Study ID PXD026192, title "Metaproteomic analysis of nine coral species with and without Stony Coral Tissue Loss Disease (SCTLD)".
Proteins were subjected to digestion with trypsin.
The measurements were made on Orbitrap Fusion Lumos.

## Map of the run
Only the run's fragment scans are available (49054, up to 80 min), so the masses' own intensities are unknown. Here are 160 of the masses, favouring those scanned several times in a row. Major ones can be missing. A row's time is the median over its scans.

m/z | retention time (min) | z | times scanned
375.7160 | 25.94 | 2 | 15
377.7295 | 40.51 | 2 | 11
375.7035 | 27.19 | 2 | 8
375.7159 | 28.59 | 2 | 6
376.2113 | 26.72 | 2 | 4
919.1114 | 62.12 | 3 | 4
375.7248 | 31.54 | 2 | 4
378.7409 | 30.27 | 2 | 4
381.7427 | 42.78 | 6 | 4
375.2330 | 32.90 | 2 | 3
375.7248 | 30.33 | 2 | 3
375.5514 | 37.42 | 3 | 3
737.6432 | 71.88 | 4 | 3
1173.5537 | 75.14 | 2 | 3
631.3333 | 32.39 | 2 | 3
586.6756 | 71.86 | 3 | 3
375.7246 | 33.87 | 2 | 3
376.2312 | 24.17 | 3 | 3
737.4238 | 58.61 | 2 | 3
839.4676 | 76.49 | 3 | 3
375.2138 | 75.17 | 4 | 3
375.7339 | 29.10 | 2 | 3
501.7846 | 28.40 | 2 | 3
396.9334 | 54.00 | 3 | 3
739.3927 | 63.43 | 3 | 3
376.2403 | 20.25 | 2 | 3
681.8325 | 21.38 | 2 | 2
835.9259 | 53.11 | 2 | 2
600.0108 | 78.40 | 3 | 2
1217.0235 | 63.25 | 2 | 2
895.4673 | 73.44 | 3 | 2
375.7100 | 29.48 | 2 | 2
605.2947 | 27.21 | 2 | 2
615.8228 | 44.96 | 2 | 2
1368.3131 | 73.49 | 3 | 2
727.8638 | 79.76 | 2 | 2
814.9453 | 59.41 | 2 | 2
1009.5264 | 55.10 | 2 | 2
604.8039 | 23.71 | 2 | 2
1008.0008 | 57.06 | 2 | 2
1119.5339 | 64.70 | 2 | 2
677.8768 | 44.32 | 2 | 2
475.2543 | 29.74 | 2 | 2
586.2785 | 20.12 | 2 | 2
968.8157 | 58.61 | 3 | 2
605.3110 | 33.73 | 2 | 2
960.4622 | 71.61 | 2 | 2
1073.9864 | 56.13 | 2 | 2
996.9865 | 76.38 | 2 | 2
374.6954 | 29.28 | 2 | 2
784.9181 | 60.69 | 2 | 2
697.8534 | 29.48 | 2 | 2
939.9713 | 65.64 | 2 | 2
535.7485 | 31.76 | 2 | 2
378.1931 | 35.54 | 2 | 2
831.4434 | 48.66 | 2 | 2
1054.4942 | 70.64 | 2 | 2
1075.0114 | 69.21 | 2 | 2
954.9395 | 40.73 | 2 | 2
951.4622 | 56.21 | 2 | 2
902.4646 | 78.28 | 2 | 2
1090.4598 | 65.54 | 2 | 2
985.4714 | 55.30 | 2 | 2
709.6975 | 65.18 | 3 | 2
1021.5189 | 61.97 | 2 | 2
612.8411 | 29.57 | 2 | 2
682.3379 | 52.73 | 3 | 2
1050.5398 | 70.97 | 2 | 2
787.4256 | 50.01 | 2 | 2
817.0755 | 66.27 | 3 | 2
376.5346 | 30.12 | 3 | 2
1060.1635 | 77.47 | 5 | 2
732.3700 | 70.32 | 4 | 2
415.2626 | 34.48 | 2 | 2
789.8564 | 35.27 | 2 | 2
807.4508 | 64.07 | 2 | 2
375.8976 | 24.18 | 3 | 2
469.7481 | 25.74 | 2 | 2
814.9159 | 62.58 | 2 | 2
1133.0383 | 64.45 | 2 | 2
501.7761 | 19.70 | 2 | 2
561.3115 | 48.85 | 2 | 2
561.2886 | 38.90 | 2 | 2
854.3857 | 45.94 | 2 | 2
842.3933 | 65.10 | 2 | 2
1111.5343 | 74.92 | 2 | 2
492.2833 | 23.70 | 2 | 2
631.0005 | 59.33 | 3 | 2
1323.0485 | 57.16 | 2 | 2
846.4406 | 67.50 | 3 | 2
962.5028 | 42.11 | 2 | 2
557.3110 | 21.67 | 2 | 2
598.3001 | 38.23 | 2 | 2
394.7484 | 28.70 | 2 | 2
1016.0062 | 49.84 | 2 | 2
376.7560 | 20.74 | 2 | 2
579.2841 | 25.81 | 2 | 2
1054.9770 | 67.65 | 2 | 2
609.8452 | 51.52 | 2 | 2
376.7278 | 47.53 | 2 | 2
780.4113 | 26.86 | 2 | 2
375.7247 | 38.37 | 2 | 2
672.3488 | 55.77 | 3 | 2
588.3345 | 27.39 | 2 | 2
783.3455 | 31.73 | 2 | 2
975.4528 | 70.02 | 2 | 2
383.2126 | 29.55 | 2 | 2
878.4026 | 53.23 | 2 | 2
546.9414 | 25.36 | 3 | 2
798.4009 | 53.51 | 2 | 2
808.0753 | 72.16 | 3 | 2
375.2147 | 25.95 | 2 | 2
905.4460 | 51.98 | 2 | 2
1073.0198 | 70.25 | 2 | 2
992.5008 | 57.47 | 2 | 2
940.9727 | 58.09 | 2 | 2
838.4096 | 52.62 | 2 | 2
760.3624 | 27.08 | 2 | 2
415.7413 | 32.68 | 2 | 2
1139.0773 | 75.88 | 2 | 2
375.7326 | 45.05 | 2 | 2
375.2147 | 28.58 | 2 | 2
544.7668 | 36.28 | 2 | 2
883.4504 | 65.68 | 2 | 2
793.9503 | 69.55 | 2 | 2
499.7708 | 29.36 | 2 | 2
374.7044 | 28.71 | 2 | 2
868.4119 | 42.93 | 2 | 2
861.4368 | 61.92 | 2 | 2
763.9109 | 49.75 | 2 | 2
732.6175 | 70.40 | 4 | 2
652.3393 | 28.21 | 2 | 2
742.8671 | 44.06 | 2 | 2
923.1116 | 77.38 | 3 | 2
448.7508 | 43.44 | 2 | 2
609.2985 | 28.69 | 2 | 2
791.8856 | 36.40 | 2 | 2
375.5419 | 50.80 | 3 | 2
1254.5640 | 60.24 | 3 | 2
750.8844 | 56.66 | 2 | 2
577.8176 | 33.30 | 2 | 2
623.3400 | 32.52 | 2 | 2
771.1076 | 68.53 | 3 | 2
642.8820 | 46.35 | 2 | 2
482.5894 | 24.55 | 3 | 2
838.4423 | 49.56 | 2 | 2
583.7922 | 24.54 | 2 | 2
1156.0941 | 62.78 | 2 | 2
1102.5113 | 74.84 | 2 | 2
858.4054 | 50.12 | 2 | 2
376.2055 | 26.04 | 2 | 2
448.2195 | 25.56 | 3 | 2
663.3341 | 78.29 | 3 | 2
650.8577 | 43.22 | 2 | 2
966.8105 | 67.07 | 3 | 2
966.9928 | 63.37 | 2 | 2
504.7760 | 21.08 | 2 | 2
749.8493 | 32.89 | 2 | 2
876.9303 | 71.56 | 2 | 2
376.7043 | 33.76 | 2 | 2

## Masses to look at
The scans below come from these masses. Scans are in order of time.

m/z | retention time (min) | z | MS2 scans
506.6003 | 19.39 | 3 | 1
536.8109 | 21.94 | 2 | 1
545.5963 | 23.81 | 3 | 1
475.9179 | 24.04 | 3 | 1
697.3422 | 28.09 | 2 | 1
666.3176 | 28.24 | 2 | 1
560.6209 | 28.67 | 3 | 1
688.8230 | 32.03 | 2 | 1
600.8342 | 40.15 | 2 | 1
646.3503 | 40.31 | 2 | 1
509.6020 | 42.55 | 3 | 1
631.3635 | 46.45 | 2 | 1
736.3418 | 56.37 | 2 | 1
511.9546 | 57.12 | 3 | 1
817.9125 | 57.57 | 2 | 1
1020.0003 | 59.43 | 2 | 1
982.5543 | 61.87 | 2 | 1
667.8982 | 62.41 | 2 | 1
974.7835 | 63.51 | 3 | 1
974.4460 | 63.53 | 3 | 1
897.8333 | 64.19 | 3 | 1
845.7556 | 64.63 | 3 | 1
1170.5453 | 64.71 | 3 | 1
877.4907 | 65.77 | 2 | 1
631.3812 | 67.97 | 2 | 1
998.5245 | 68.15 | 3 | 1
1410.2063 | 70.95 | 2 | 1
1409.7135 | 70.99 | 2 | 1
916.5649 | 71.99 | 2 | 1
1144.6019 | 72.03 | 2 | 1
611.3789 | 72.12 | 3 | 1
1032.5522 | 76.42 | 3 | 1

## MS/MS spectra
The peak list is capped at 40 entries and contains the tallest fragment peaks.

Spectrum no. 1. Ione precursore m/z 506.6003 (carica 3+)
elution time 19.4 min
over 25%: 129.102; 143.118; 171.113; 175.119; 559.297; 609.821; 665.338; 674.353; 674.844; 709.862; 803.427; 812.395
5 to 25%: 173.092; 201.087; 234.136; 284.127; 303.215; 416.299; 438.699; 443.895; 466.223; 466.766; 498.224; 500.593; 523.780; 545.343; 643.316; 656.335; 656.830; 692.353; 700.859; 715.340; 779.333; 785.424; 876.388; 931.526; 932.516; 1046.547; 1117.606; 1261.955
Suggested sequence: VAETADKEEEIKR 99%
Labelled peaks:
| m/z | ion |
|---|---|
| 175.119 | y1 |
| 303.215 | y2 |
| 416.299 | y3 |
| 545.343 | y4 |
| 803.427 | y6 |
| 931.526 | y7 |
| 1046.547 | y8 |
| 523.780 | y8(2+) |
| 559.297 | y9(2+) |
| 609.821 | y10(2+) |
| 709.862 | y12(2+) |
| 171.113 | b2 |
| 785.424 | y6-H2O |
| 665.338 | y11-H2O(2+) |
| 700.859 | y12-H2O(2+) |
| 143.118 | a2 |
| 500.593 | parent-H2O(3+) |
| 173.092 | int(TA) |
| 201.087 | int(AE) |

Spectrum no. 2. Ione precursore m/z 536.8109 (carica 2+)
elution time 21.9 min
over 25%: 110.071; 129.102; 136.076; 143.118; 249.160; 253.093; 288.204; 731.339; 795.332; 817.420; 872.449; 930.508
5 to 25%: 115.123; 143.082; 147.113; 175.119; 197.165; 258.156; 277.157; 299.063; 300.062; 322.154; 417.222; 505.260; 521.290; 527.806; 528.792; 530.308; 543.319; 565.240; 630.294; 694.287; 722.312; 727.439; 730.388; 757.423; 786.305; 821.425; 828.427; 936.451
Suggested sequence: K(+14.02)LSAELANGR 90%
Labelled peaks:
| m/z | ion |
|---|---|
| 175.119 | y1 |
| 417.222 | y4 |
| 530.308 | y5 |
| 730.388 | y7 |
| 817.420 | y8 |
| 930.508 | y9 |
| 543.319 | b5 |
| 727.439 | b7 |
| 115.123 | a1 |
| 527.806 | parent-H2O(2+) |

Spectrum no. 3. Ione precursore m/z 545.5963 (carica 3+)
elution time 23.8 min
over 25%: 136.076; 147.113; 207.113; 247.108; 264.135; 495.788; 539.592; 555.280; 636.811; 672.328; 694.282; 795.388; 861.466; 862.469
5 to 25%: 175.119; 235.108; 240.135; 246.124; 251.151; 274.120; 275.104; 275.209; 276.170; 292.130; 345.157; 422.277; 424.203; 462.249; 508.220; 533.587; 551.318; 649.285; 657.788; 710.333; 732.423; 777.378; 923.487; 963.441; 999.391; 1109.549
Suggested sequence: QYAYGEKEDEFKK 99%
Labelled peaks:
| m/z | ion |
|---|---|
| 147.113 | y1 |
| 275.209 | y2 |
| 422.277 | y3 |
| 551.318 | y4 |
| 795.388 | y6 |
| 923.487 | y7 |
| 462.249 | y7(2+) |
| 1109.549 | y9 |
| 555.280 | y9(2+) |
| 636.811 | y10(2+) |
| 672.328 | y11(2+) |
| 292.130 | b2 |
| 777.378 | y6-H2O |
| 274.120 | b2-H2O |
| 275.104 | b2-NH3 |
| 345.157 | b3-H2O |
| 508.220 | b4-H2O |
| 694.282 | b6-H2O |
| 264.135 | a2 |
| 539.592 | parent-H2O(3+) |
| 207.113 | int(YA-CO) |
| 235.108 | int(YA) |
| 276.170 | int(FK) |
| 136.076 | imm Y |

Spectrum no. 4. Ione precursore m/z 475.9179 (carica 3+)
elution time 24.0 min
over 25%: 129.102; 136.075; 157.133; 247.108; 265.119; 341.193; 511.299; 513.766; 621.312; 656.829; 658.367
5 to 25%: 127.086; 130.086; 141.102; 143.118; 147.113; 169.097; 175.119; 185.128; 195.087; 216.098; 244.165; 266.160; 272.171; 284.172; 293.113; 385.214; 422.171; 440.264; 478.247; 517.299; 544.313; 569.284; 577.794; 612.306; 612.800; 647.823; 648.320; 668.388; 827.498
Suggested sequence: unassigned

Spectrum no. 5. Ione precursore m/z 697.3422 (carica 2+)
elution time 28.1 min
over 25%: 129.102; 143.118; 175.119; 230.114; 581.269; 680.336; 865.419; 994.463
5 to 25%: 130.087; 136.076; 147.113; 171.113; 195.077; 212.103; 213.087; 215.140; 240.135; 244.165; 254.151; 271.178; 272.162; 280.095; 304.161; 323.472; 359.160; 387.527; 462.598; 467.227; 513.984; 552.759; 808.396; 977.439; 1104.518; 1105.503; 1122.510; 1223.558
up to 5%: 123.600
Suggested sequence: unassigned

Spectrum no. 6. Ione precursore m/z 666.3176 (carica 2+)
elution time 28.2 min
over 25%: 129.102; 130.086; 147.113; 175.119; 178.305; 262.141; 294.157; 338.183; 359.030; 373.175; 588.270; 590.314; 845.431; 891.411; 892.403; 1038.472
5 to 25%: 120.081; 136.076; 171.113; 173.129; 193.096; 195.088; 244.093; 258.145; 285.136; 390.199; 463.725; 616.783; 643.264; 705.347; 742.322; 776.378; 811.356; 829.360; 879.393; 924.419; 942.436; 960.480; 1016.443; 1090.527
Suggested sequence: VGHFDADSLQDK 99%
Labelled peaks:
| m/z | ion |
|---|---|
| 147.113 | y1 |
| 262.141 | y2 |
| 390.199 | y3 |
| 590.314 | y5 |
| 705.347 | y6 |
| 776.378 | y7 |
| 891.411 | y8 |
| 1038.472 | y9 |
| 588.270 | y10(2+) |
| 616.783 | y11(2+) |
| 294.157 | b3 |
| 742.322 | b7 |
| 829.360 | b8 |
| 942.436 | b9 |
| 130.086 | y1-NH3 |
| 373.175 | y3-NH3 |
| 924.419 | b9-H2O |
| 129.102 | a2 |
| 195.088 | int(GH) |
| 244.093 | int(QD) |
| 285.136 | int(HF) |
| 120.081 | imm F |

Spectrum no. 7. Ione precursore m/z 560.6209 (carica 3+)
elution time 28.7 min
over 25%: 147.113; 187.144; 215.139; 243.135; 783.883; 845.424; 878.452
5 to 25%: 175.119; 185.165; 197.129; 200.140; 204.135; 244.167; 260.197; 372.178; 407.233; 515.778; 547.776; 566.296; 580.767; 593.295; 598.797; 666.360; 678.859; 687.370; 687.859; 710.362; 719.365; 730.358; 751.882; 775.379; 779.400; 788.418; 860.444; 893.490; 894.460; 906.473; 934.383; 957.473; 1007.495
Suggested sequence: IEELTHQVHADM(+15.99)LK 99%
Labelled peaks:
| m/z | ion |
|---|---|
| 147.113 | y1 |
| 260.197 | y2 |
| 407.233 | y3 |
| 593.295 | y5 |
| 730.358 | y6 |
| 547.776 | y9(2+) |
| 719.365 | y12(2+) |
| 783.883 | y13(2+) |
| 243.135 | b2 |
| 372.178 | b3 |
| 666.360 | y6-CH4SO |
| 893.490 | y8-CH4SO |
| 515.778 | y9-CH4SO(2+) |
| 710.362 | y12-H2O(2+) |
| 751.882 | y13-CH4SO(2+) |
| 215.139 | a2 |

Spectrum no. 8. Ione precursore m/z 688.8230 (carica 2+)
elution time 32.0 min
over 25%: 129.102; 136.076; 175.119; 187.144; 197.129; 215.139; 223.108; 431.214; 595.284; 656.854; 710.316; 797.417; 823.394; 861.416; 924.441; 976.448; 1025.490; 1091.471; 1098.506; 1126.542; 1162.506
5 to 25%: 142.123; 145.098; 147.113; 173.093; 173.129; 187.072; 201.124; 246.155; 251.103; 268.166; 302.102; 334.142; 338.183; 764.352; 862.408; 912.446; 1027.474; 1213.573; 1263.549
Suggested sequence: YSTTTLDQEYR 99%
Labelled peaks:
| m/z | ion |
|---|---|
| 175.119 | y1 |
| 338.183 | y2 |
| 595.284 | y4 |
| 710.316 | y5 |
| 823.394 | y6 |
| 924.441 | y7 |
| 1025.490 | y8 |
| 1126.542 | y9 |
| 1213.573 | y10 |
| 251.103 | b2 |
| 334.142 | b3-H2O |
| 764.352 | b7-H2O |
| 223.108 | a2 |
| 431.214 | int(TTLD) |
| 136.076 | imm Y |

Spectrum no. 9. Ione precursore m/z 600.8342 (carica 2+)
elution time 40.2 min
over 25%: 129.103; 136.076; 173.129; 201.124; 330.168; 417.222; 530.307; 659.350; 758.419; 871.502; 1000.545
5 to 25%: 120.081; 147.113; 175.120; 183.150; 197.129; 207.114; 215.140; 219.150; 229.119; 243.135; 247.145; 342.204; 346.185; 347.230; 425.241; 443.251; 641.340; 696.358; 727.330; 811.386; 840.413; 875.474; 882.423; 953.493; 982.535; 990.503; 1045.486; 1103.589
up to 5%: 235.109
Suggested sequence: unknown

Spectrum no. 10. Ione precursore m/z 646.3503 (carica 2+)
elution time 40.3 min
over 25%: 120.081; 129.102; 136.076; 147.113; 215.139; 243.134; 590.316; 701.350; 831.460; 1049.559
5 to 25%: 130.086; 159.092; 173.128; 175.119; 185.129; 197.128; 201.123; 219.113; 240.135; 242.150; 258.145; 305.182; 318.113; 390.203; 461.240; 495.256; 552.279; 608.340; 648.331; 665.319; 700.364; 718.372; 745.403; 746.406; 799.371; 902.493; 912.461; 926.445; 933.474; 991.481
Suggested sequence: LEFAIQPSTTGK 99%
Labelled peaks:
| m/z | ion |
|---|---|
| 147.113 | y1 |
| 305.182 | y3 |
| 590.316 | y6 |
| 718.372 | y7 |
| 831.460 | y8 |
| 902.493 | y9 |
| 1049.559 | y10 |
| 243.134 | b2 |
| 390.203 | b3 |
| 461.240 | b4 |
| 129.102 | y1-H2O |
| 130.086 | y1-NH3 |
| 700.364 | y7-H2O |
| 701.350 | y7-NH3 |
| 215.139 | a2 |
| 185.129 | int(AI) |
| 219.113 | int(FA) |
| 242.150 | int(IQ) |
| 120.081 | imm F |

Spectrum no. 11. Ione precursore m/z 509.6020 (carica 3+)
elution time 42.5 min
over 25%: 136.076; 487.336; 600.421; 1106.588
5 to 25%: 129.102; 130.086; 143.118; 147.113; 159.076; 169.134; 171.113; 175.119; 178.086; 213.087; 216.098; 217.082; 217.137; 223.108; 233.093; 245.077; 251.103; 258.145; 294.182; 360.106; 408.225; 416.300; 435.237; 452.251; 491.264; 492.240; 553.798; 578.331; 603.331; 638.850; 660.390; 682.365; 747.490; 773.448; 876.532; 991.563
Suggested sequence: YSAVDDEFLALRK 99%
Labelled peaks:
| m/z | ion |
|---|---|
| 147.113 | y1 |
| 416.300 | y3 |
| 487.336 | y4 |
| 600.421 | y5 |
| 747.490 | y6 |
| 876.532 | y7 |
| 991.563 | y8 |
| 1106.588 | y9 |
| 553.798 | y9(2+) |
| 603.331 | y10(2+) |
| 638.850 | y11(2+) |
| 682.365 | y12(2+) |
| 251.103 | b2 |
| 129.102 | y1-H2O |
| 130.086 | y1-NH3 |
| 233.093 | b2-H2O |
| 223.108 | a2 |
| 143.118 | int(AV-CO) |
| 159.076 | int(SA) |
| 171.113 | int(AV) |
| 217.082 | int(DE-CO) |
| 245.077 | int(DE) |
| 258.145 | int(SAV) |
| 360.106 | int(DDE) |
| 136.076 | imm Y |

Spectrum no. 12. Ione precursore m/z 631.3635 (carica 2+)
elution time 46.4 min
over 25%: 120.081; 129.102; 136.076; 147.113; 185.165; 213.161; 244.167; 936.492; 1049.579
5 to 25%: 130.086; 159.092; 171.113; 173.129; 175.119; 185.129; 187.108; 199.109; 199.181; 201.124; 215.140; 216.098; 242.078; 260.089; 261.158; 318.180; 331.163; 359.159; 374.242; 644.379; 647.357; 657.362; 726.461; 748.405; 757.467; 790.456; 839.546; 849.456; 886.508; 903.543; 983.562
Suggested sequence: LVLSTTSWLGGK 99%
Labelled peaks:
| m/z | ion |
|---|---|
| 147.113 | y1 |
| 261.158 | y3 |
| 374.242 | y4 |
| 647.357 | y6 |
| 748.405 | y7 |
| 849.456 | y8 |
| 936.492 | y9 |
| 1049.579 | y10 |
| 213.161 | b2 |
| 129.102 | y1-H2O |
| 130.086 | y1-NH3 |
| 187.108 | y2-NH3 |
| 983.562 | b9-H2O |
| 185.165 | a2 |
| 171.113 | int(LG) |
| 173.129 | int(LS-CO) |
| 201.124 | int(LS) |
| 159.092 | imm W |
Probable co-eluting peptide: GSDVIIM(+15.99)LVGNK/2 at m/z 631.35, with b3 260.089, y3 318.180, b4 359.159, y7 790.456, y8 903.543

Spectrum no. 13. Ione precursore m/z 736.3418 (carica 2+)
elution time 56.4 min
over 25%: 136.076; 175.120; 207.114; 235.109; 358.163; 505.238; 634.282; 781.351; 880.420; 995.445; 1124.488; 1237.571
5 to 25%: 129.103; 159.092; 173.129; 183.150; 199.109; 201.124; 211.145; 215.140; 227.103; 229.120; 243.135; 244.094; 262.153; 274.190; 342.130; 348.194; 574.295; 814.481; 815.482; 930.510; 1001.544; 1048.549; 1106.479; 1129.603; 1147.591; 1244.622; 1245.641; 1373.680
Suggested sequence: SFLEDVFQ(+0.98)NESR 98%
Labelled peaks:
| m/z | ion |
|---|---|
| 175.120 | y1 |
| 262.153 | y2 |
| 505.238 | y4 |
| 634.282 | y5 |
| 781.351 | y6 |
| 880.420 | y7 |
| 995.445 | y8 |
| 1124.488 | y9 |
| 1237.571 | y10 |
| 235.109 | b2 |
| 348.194 | b3 |
| 1106.479 | y9-H2O |
| 207.114 | a2 |
| 215.140 | int(LE-CO) |
| 243.135 | int(LE) |
| 244.094 | int(Q(+0.98)N) |
| 358.163 | int(LED) |

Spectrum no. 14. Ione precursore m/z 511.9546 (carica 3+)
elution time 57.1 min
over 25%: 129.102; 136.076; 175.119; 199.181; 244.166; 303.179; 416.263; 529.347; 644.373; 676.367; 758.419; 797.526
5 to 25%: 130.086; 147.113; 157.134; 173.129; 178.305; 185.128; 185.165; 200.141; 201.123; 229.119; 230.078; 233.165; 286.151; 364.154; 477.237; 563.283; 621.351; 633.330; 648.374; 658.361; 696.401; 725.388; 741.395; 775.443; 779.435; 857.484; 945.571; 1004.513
Suggested sequence: AKFESLVNDLIQR with an M+1 precursor 98%
Labelled peaks:
| m/z | ion |
|---|---|
| 175.119 | y1 |
| 303.179 | y2 |
| 416.263 | y3 |
| 529.347 | y4 |
| 644.373 | y5 |
| 758.419 | y6 |
| 857.484 | y7 |
| 200.141 | b2 |
| 563.283 | b5 |
| 676.367 | b6 |
| 775.443 | b7 |
| 1004.513 | b9 |
| 286.151 | y2-NH3 |
| 741.395 | y6-NH3 |
| 658.361 | b6-H2O |
| 648.374 | a6 |
| 173.129 | int(SL-CO) |
| 201.123 | int(SL) |
| 229.119 | int(DL) |
| 230.078 | int(ND) |
| 364.154 | int(FES) |
| 477.237 | int(FESL) |

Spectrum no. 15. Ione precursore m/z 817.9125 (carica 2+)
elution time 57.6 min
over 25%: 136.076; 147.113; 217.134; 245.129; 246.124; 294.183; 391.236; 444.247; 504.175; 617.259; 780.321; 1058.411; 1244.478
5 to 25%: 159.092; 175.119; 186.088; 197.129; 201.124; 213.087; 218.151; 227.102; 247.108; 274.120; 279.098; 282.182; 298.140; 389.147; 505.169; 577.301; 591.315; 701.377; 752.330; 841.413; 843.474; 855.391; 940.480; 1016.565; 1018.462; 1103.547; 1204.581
Suggested sequence: LSVMTYVSYFPEAK 99%
Labelled peaks:
| m/z | ion |
|---|---|
| 147.113 | y1 |
| 218.151 | y2 |
| 444.247 | y4 |
| 591.315 | y5 |
| 841.413 | y7 |
| 940.480 | y8 |
| 1103.547 | y9 |
| 1204.581 | y10 |
| 201.124 | b2 |
| 282.182 | b3-H2O |
| 298.140 | int(PEA) |
| 136.076 | imm Y |

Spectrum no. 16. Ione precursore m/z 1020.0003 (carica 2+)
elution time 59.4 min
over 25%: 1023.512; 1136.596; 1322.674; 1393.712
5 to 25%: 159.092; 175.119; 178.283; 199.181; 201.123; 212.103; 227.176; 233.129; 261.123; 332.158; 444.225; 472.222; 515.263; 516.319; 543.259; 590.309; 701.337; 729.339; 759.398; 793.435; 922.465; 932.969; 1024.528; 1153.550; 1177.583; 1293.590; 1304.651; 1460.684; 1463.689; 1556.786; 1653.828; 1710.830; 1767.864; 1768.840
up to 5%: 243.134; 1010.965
Suggested sequence: SSPGGPYAWLTYNEVLER 99%
Labelled peaks:
| m/z | ion |
|---|---|
| 175.119 | y1 |
| 516.319 | y4 |
| 759.398 | y6 |
| 922.465 | y7 |
| 1023.512 | y8 |
| 1136.596 | y9 |
| 1322.674 | y10 |
| 1393.712 | y11 |
| 1556.786 | y12 |
| 1653.828 | y13 |
| 1767.864 | y15 |
| 932.969 | y16(2+) |
| 212.103 | int(PGG) |
| 233.129 | int(PY-CO) |
| 243.134 | int(LE) |
| 261.123 | int(PY) |
| 332.158 | int(PYA) |
| 472.222 | int(PGGPY) |
| 543.259 | int(PGGPYA) |
| 159.092 | imm W |

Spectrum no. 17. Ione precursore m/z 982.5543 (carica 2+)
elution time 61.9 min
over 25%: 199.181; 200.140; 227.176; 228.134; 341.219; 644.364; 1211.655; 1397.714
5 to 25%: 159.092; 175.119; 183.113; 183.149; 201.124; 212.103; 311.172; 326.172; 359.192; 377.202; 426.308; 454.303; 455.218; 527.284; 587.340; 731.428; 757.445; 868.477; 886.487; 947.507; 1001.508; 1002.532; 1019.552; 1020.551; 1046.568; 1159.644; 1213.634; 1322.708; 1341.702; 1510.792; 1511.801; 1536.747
Suggested sequence: unknown

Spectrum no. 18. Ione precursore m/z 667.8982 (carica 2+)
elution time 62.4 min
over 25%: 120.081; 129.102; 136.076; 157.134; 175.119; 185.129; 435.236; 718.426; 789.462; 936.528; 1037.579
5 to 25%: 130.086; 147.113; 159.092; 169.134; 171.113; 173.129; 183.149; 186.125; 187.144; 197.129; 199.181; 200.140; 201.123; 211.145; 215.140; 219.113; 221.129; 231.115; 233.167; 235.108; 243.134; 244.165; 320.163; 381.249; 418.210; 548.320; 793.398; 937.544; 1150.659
Suggested sequence: ALITFAGLIPYR 99%
Labelled peaks:
| m/z | ion |
|---|---|
| 175.119 | y1 |
| 435.236 | y3 |
| 548.320 | y4 |
| 718.426 | y6 |
| 789.462 | y7 |
| 936.528 | y8 |
| 1037.579 | y9 |
| 1150.659 | y10 |
| 185.129 | b2 |
| 418.210 | y3-NH3 |
| 381.249 | b4-H2O |
| 157.134 | a2 |
| 171.113 | int(GL) |
| 183.149 | int(IP-CO) |
| 187.144 | int(IT-CO) |
| 197.129 | int(IT-H2O) |
| 211.145 | int(IP) |
| 215.140 | int(IT) |
| 219.113 | int(FA) |
| 320.163 | int(TFA) |
| 120.081 | imm F |
| 136.076 | imm Y |

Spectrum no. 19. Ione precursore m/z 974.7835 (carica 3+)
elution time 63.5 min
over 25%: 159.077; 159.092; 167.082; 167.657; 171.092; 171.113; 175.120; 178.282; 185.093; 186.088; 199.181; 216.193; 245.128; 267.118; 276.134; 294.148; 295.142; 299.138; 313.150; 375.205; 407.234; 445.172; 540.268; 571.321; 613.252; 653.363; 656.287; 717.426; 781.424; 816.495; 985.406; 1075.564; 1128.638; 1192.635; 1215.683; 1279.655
Suggested sequence: ASNGDAWFEANGQMYSPSQVGAFVLM(+15.99)K with an M+1 precursor 70% / ASNGDAWFEAN(+0.98)GQMYSPSQVGAFVLM(+15.99)K 15% / another sequence or form 15%
Deamidation and a 13C precursor both add about 1 Da.
Labelled peaks (best match):
| m/z | ion |
|---|---|
| 294.148 | y2 |
| 407.234 | y3 |
| 653.363 | y5 |
| 781.424 | y7 |
| 1192.635 | y11 |
| 1279.655 | y12 |
| 159.077 | b2 |
| 445.172 | b5 |
| 717.426 | y7-CH4SO |
| 816.495 | y8-CH4SO |
| 1128.638 | y11-CH4SO |
| 245.128 | a3 |
| 276.134 | int(GAF) |
| 295.142 | int(PSQ-H2O) |
| 313.150 | int(PSQ) |
| 159.092 | imm W |

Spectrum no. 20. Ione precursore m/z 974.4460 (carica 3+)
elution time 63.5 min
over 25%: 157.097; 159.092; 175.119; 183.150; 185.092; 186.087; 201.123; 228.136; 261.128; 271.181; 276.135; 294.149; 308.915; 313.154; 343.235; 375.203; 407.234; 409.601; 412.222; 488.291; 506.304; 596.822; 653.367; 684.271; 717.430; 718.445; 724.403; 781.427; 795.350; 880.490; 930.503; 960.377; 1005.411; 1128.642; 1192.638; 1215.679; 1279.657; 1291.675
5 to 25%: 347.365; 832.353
Suggested sequence: ASNGDAWFEANGQMYSPSQVGAFVLM(+15.99)K 90%
Labelled peaks:
| m/z | ion |
|---|---|
| 294.149 | y2 |
| 407.234 | y3 |
| 506.304 | y4 |
| 653.367 | y5 |
| 724.403 | y6 |
| 781.427 | y7 |
| 880.490 | y8 |
| 1192.638 | y11 |
| 596.822 | y11(2+) |
| 1279.657 | y12 |
| 276.135 | y2-H2O |
| 343.235 | y3-CH4SO |
| 488.291 | y4-H2O |
| 717.430 | y7-CH4SO |
| 1128.642 | y11-CH4SO |
| 1215.679 | y12-CH4SO |
| 684.271 | b7-H2O |
| 960.377 | b9-H2O |
| 228.136 | int(VGA) |
| 375.203 | int(VGAF) |
| 159.092 | imm W |

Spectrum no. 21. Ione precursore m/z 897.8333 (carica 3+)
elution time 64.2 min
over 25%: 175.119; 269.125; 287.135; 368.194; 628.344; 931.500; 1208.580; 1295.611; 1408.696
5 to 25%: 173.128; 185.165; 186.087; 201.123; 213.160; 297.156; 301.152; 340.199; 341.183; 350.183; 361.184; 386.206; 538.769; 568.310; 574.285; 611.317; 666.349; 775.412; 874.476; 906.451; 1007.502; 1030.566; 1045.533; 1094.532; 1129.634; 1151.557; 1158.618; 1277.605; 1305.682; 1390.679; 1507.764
Suggested sequence: VVIPPGSILDPTETAAVVGGNVLTSQR with an M+1 precursor 60% / another sequence or form 40%
Labelled peaks:
| m/z | ion |
|---|---|
| 175.119 | y1 |
| 874.476 | y8 |
| 931.500 | y9 |
| 1030.566 | y10 |
| 1129.634 | y11 |

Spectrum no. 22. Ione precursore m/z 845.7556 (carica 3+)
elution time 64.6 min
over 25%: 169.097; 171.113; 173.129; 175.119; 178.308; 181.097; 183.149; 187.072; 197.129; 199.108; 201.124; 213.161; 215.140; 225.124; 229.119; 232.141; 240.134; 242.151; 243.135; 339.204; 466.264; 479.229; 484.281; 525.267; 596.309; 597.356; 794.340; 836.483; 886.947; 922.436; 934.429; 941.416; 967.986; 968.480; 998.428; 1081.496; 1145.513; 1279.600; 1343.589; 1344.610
Suggested sequence: ELLQLPAAVGEAPTFGFAEDM(+15.99)ANK 90%
Labelled peaks:
| m/z | ion |
|---|---|
| 479.229 | y4 |
| 794.340 | y7 |
| 941.416 | y8 |
| 998.428 | y9 |
| 1145.513 | y10 |
| 1343.589 | y12 |
| 243.135 | b2 |
| 484.281 | b4 |
| 597.356 | b5 |
| 836.483 | b8 |
| 934.429 | y9-CH4SO |
| 1279.600 | y12-CH4SO |
| 1081.496 | y21-H2O(2+) |
| 225.124 | b2-H2O |
| 466.264 | b4-H2O |
| 215.140 | a2 |
| 240.134 | int(PAA) |
| 242.151 | int(AAV) |
| 339.204 | int(QLP) |
| 525.267 | int(PAAVGE) |

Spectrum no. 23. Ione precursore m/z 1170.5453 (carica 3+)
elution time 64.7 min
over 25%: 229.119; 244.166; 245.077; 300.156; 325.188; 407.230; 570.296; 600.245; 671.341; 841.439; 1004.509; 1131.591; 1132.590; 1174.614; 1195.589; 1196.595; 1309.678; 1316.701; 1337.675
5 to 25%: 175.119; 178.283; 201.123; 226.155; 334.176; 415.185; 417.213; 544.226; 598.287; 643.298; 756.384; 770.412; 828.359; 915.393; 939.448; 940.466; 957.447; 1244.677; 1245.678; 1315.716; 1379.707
Suggested sequence: none found

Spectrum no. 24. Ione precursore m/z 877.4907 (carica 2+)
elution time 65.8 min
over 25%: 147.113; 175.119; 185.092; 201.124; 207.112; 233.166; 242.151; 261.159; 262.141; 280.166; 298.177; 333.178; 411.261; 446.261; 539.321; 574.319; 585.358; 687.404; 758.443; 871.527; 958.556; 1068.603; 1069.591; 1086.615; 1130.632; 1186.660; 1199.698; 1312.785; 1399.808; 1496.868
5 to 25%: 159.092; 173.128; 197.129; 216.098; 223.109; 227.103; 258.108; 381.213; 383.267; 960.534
Suggested sequence: GAEPSLLQSLALQLADK 99%
Labelled peaks:
| m/z | ion |
|---|---|
| 147.113 | y1 |
| 262.141 | y2 |
| 333.178 | y3 |
| 446.261 | y4 |
| 574.319 | y5 |
| 687.404 | y6 |
| 758.443 | y7 |
| 871.527 | y8 |
| 958.556 | y9 |
| 1086.615 | y10 |
| 1199.698 | y11 |
| 1312.785 | y12 |
| 1399.808 | y13 |
| 1496.868 | y14 |
| 258.108 | b3 |
| 1068.603 | y10-H2O |
| 1069.591 | y10-NH3 |
| 173.128 | int(SL-CO) |
| 185.092 | int(PS) |
| 201.124 | int(SL) |
| 216.098 | int(QS) |
| 227.103 | int(EP) |
| 242.151 | int(LQ) |
| 280.166 | int(PSL-H2O) |
| 298.177 | int(PSL) |
| 411.261 | int(PSLL) |
| 539.321 | int(PSLLQ) |

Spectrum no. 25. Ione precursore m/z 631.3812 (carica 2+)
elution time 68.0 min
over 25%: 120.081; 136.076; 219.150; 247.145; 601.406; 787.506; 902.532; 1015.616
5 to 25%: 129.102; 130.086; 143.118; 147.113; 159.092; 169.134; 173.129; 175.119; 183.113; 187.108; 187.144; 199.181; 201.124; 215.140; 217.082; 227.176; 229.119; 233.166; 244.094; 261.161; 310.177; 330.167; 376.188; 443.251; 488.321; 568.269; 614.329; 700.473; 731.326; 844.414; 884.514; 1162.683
Suggested sequence: VFIDSVISLLR 99%
Labelled peaks:
| m/z | ion |
|---|---|
| 175.119 | y1 |
| 488.321 | y4 |
| 601.406 | y5 |
| 700.473 | y6 |
| 787.506 | y7 |
| 902.532 | y8 |
| 1015.616 | y9 |
| 1162.683 | y10 |
| 247.145 | b2 |
| 884.514 | y8-H2O |
| 219.150 | a2 |
| 173.129 | int(IS-CO) |
| 183.113 | int(IS-H2O) |
| 187.108 | int(SV) |
| 199.181 | int(LL-CO) |
| 201.124 | int(IS) |
| 227.176 | int(LL) |
| 229.119 | int(ID) |
| 233.166 | int(FI-CO) |
| 261.161 | int(FI) |
| 376.188 | int(FID) |
| 120.081 | imm F |

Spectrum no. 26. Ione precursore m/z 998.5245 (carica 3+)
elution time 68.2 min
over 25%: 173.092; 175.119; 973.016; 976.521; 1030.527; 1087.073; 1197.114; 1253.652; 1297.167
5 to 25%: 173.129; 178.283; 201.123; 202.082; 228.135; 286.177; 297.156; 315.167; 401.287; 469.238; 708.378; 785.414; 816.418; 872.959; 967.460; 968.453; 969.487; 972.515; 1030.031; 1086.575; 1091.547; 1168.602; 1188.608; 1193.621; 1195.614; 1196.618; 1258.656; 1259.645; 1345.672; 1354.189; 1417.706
Suggested sequence: ISSVDFM(+15.99)KGFFKDLLTVNNPHVSPQR with an M+1 precursor 60% / another sequence or form 40%
Labelled peaks:
| m/z | ion |
|---|---|
| 175.119 | y1 |
| 201.123 | b2 |
| 816.418 | b14(2+) |
| 872.959 | b15(2+) |
| 973.016 | b17(2+) |
| 1030.031 | b18(2+) |
| 1087.073 | b19(2+) |
| 1253.652 | b22(2+) |
| 1297.167 | b23(2+) |
| 1345.672 | b24(2+) |
| 1030.527 | y9-H2O |
| 1195.614 | b21-NH3(2+) |
| 173.129 | a2 |
| 297.156 | int(TVN-H2O) |
| 315.167 | int(TVN) |

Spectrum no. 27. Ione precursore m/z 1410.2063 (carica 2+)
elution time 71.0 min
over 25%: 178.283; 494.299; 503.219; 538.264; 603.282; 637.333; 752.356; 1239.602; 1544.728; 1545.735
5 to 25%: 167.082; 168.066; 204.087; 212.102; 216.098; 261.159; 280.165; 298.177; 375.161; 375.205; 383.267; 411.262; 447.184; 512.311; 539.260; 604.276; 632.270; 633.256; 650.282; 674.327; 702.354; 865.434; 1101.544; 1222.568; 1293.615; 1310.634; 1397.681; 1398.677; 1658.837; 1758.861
Suggested sequence: SQETGFPSLITIFSAPNYLDVYNNK with an M+1 precursor 99%
Labelled peaks:
| m/z | ion |
|---|---|
| 261.159 | y2 |
| 375.205 | y3 |
| 538.264 | y4 |
| 637.333 | y5 |
| 752.356 | y6 |
| 865.434 | y7 |
| 1239.602 | y10 |
| 1310.634 | y11 |
| 1397.681 | y12 |
| 1544.728 | y13 |
| 1758.861 | y15 |
| 216.098 | b2 |
| 503.219 | b5 |
| 650.282 | b6 |
| 1222.568 | y10-NH3 |
| 1293.615 | y11-NH3 |
| 632.270 | b6-H2O |
| 633.256 | b6-NH3 |
| 1658.837 | b16-H2O |
| 212.102 | int(PN) |
| 280.165 | int(PSL-H2O) |
| 298.177 | int(PSL) |
| 411.262 | int(PSLI) |
| 512.311 | int(PSLIT) |
| 603.282 | int(PNYLD) |
| 1398.677 | y12 isotope |
| 1545.735 | y13 isotope |

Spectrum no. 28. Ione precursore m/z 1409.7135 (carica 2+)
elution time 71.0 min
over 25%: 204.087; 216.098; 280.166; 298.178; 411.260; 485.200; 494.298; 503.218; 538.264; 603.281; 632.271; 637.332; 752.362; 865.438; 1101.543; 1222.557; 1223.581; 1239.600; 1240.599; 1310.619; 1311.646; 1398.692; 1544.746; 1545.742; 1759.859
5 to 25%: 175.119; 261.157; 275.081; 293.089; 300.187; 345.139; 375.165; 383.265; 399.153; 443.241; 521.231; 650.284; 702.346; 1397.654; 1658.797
Suggested sequence: SQETGFPSLITIFSAPNYLDVYNNK 90%
Labelled peaks:
| m/z | ion |
|---|---|
| 261.157 | y2 |
| 538.264 | y4 |
| 637.332 | y5 |
| 752.362 | y6 |
| 865.438 | y7 |
| 1239.600 | y10 |
| 1310.619 | y11 |
| 1397.654 | y12 |
| 1544.746 | y13 |
| 216.098 | b2 |
| 345.139 | b3 |
| 503.218 | b5 |
| 650.284 | b6 |
| 521.231 | y4-NH3 |
| 1222.557 | y10-NH3 |
| 485.200 | b5-H2O |
| 632.271 | b6-H2O |
| 280.166 | int(PSL-H2O) |
| 298.178 | int(PSL) |
| 375.165 | int(PNY) |
| 411.260 | int(PSLI) |
| 603.281 | int(PNYLD) |
| 702.346 | int(PNYLDV) |
| 1240.599 | y10 isotope |
| 1545.742 | y13 isotope |

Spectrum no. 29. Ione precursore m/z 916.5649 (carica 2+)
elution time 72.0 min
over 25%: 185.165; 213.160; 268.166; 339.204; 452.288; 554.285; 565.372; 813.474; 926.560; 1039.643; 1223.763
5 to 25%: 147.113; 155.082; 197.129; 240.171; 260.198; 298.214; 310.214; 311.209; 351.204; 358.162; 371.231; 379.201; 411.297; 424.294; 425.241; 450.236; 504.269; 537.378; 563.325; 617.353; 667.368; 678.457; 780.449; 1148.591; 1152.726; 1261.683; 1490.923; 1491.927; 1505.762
Suggested sequence: ILDPGLAILLPVIDEIK 99%
Labelled peaks:
| m/z | ion |
|---|---|
| 147.113 | y1 |
| 260.198 | y2 |
| 504.269 | y4 |
| 617.353 | y5 |
| 813.474 | y7 |
| 926.560 | y8 |
| 1039.643 | y9 |
| 1152.726 | y10 |
| 1223.763 | y11 |
| 1490.923 | y14 |
| 371.231 | y3-H2O |
| 268.166 | int(PGL) |
| 298.214 | int(LAI) |
| 310.214 | int(LPV) |
| 339.204 | int(PGLA) |
| 358.162 | int(IDE) |
| 411.297 | int(LAIL) |
| 425.241 | int(PVID) |
| 452.288 | int(PGLAI) |
| 554.285 | int(PVIDE) |
| 565.372 | int(PGLAIL) |
| 667.368 | int(PVIDEI) |
| 1491.927 | y14 isotope |

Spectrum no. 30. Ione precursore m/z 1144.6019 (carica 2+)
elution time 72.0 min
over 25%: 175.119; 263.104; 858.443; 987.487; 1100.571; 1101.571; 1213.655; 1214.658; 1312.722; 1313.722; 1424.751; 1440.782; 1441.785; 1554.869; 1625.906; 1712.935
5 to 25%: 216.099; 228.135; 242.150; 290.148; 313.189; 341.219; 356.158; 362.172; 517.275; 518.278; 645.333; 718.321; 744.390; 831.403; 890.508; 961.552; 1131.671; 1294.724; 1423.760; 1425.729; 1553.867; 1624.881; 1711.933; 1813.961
Suggested sequence: FDVNTSAIQVLIENVQNLDR 99%
Labelled peaks:
| m/z | ion |
|---|---|
| 175.119 | y1 |
| 290.148 | y2 |
| 517.275 | y4 |
| 645.333 | y5 |
| 858.443 | y7 |
| 987.487 | y8 |
| 1100.571 | y9 |
| 1213.655 | y10 |
| 1312.722 | y11 |
| 1440.782 | y12 |
| 1553.867 | y13 |
| 1711.933 | y15 |
| 263.104 | b2 |
| 362.172 | b3 |
| 1294.724 | y11-H2O |
| 1423.760 | y12-NH3 |
| 216.099 | int(NT) |
| 228.135 | int(QV) |
| 242.150 | int(IQ) |
| 313.189 | int(AIQ) |
| 341.219 | int(IQV) |
| 1101.571 | y9 isotope |
| 1214.658 | y10 isotope |
| 1424.751 | y12-NH3 isotope |

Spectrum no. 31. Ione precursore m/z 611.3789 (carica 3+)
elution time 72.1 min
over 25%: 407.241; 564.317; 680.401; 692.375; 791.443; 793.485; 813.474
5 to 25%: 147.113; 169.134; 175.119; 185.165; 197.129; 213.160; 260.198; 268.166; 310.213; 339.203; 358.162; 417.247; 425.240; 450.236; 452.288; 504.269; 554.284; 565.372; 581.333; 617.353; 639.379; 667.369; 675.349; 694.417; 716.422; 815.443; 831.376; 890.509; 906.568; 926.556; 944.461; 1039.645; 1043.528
The same neutral mass as scan 29, in a different charge state and at about the same time. Recurring here: that scan's y1, y2, y4, y5, y7, y8 and y9.
Suggested sequence: ILDPGLAILLPVIDEIK 99%
Labelled peaks:
| m/z | ion |
|---|---|
| 147.113 | y1 |
| 260.198 | y2 |
| 504.269 | y4 |
| 617.353 | y5 |
| 716.422 | y6 |
| 813.474 | y7 |
| 407.241 | y7(2+) |
| 926.556 | y8 |
| 1039.645 | y9 |
| 680.401 | b7 |
| 793.485 | b8 |
| 906.568 | b9 |
| 169.134 | int(PV-CO) |
| 185.165 | int(VI-CO) |
| 197.129 | int(PV) |
| 213.160 | int(VI) |
| 268.166 | int(PGL) |
| 310.213 | int(LPV) |
| 339.203 | int(PGLA) |
| 358.162 | int(IDE) |
| 425.240 | int(PVID) |
| 452.288 | int(PGLAI) |
| 554.284 | int(PVIDE) |
| 565.372 | int(PGLAIL) |
| 667.369 | int(PVIDEI) |

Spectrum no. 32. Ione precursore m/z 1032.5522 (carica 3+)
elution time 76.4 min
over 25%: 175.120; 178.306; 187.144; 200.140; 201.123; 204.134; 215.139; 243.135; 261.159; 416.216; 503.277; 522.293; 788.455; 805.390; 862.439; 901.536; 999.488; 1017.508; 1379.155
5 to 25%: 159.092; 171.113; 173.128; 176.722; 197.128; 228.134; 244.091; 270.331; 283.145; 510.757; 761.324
Suggested sequence: unidentified

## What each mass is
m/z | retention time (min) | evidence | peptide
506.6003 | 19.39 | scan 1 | VAETADKEEEIKR
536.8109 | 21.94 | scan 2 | K(+14.02)LSAELANGR
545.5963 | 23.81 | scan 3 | QYAYGEKEDEFKK
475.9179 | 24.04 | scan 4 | unlabelled
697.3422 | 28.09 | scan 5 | unlabelled
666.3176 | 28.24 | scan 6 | VGHFDADSLQDK
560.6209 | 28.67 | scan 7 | IEELTHQVHADM(+15.99)LK
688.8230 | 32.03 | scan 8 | YSTTTLDQEYR
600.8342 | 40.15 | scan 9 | unlabelled
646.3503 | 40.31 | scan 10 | LEFAIQPSTTGK
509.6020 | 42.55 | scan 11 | YSAVDDEFLALRK
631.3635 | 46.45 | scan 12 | LVLSTTSWLGGK
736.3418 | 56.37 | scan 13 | SFLEDVFQ(+0.98)NESR
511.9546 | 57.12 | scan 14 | AKFESLVNDLIQR with an M+1 precursor
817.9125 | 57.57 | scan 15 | LSVMTYVSYFPEAK
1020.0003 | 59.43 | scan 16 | SSPGGPYAWLTYNEVLER
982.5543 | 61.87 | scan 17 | unlabelled
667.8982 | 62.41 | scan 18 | ALITFAGLIPYR
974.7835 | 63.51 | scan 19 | ASNGDAWFEANGQMYSPSQVGAFVLM(+15.99)K with an M+1 precursor (uncertain)
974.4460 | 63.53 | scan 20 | ASNGDAWFEANGQMYSPSQVGAFVLM(+15.99)K
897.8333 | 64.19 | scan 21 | VVIPPGSILDPTETAAVVGGNVLTSQR with an M+1 precursor (uncertain)
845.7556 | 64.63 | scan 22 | ELLQLPAAVGEAPTFGFAEDM(+15.99)ANK
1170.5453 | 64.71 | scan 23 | unlabelled
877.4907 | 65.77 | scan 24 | GAEPSLLQSLALQLADK
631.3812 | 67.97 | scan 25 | VFIDSVISLLR
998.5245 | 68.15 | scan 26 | ISSVDFM(+15.99)KGFFKDLLTVNNPHVSPQR with an M+1 precursor (uncertain)
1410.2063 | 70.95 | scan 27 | SQETGFPSLITIFSAPNYLDVYNNK with an M+1 precursor
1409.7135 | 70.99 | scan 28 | SQETGFPSLITIFSAPNYLDVYNNK
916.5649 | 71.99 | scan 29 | ILDPGLAILLPVIDEIK
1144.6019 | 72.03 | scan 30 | FDVNTSAIQVLIENVQNLDR
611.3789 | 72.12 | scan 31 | ILDPGLAILLPVIDEIK
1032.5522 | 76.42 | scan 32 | unlabelled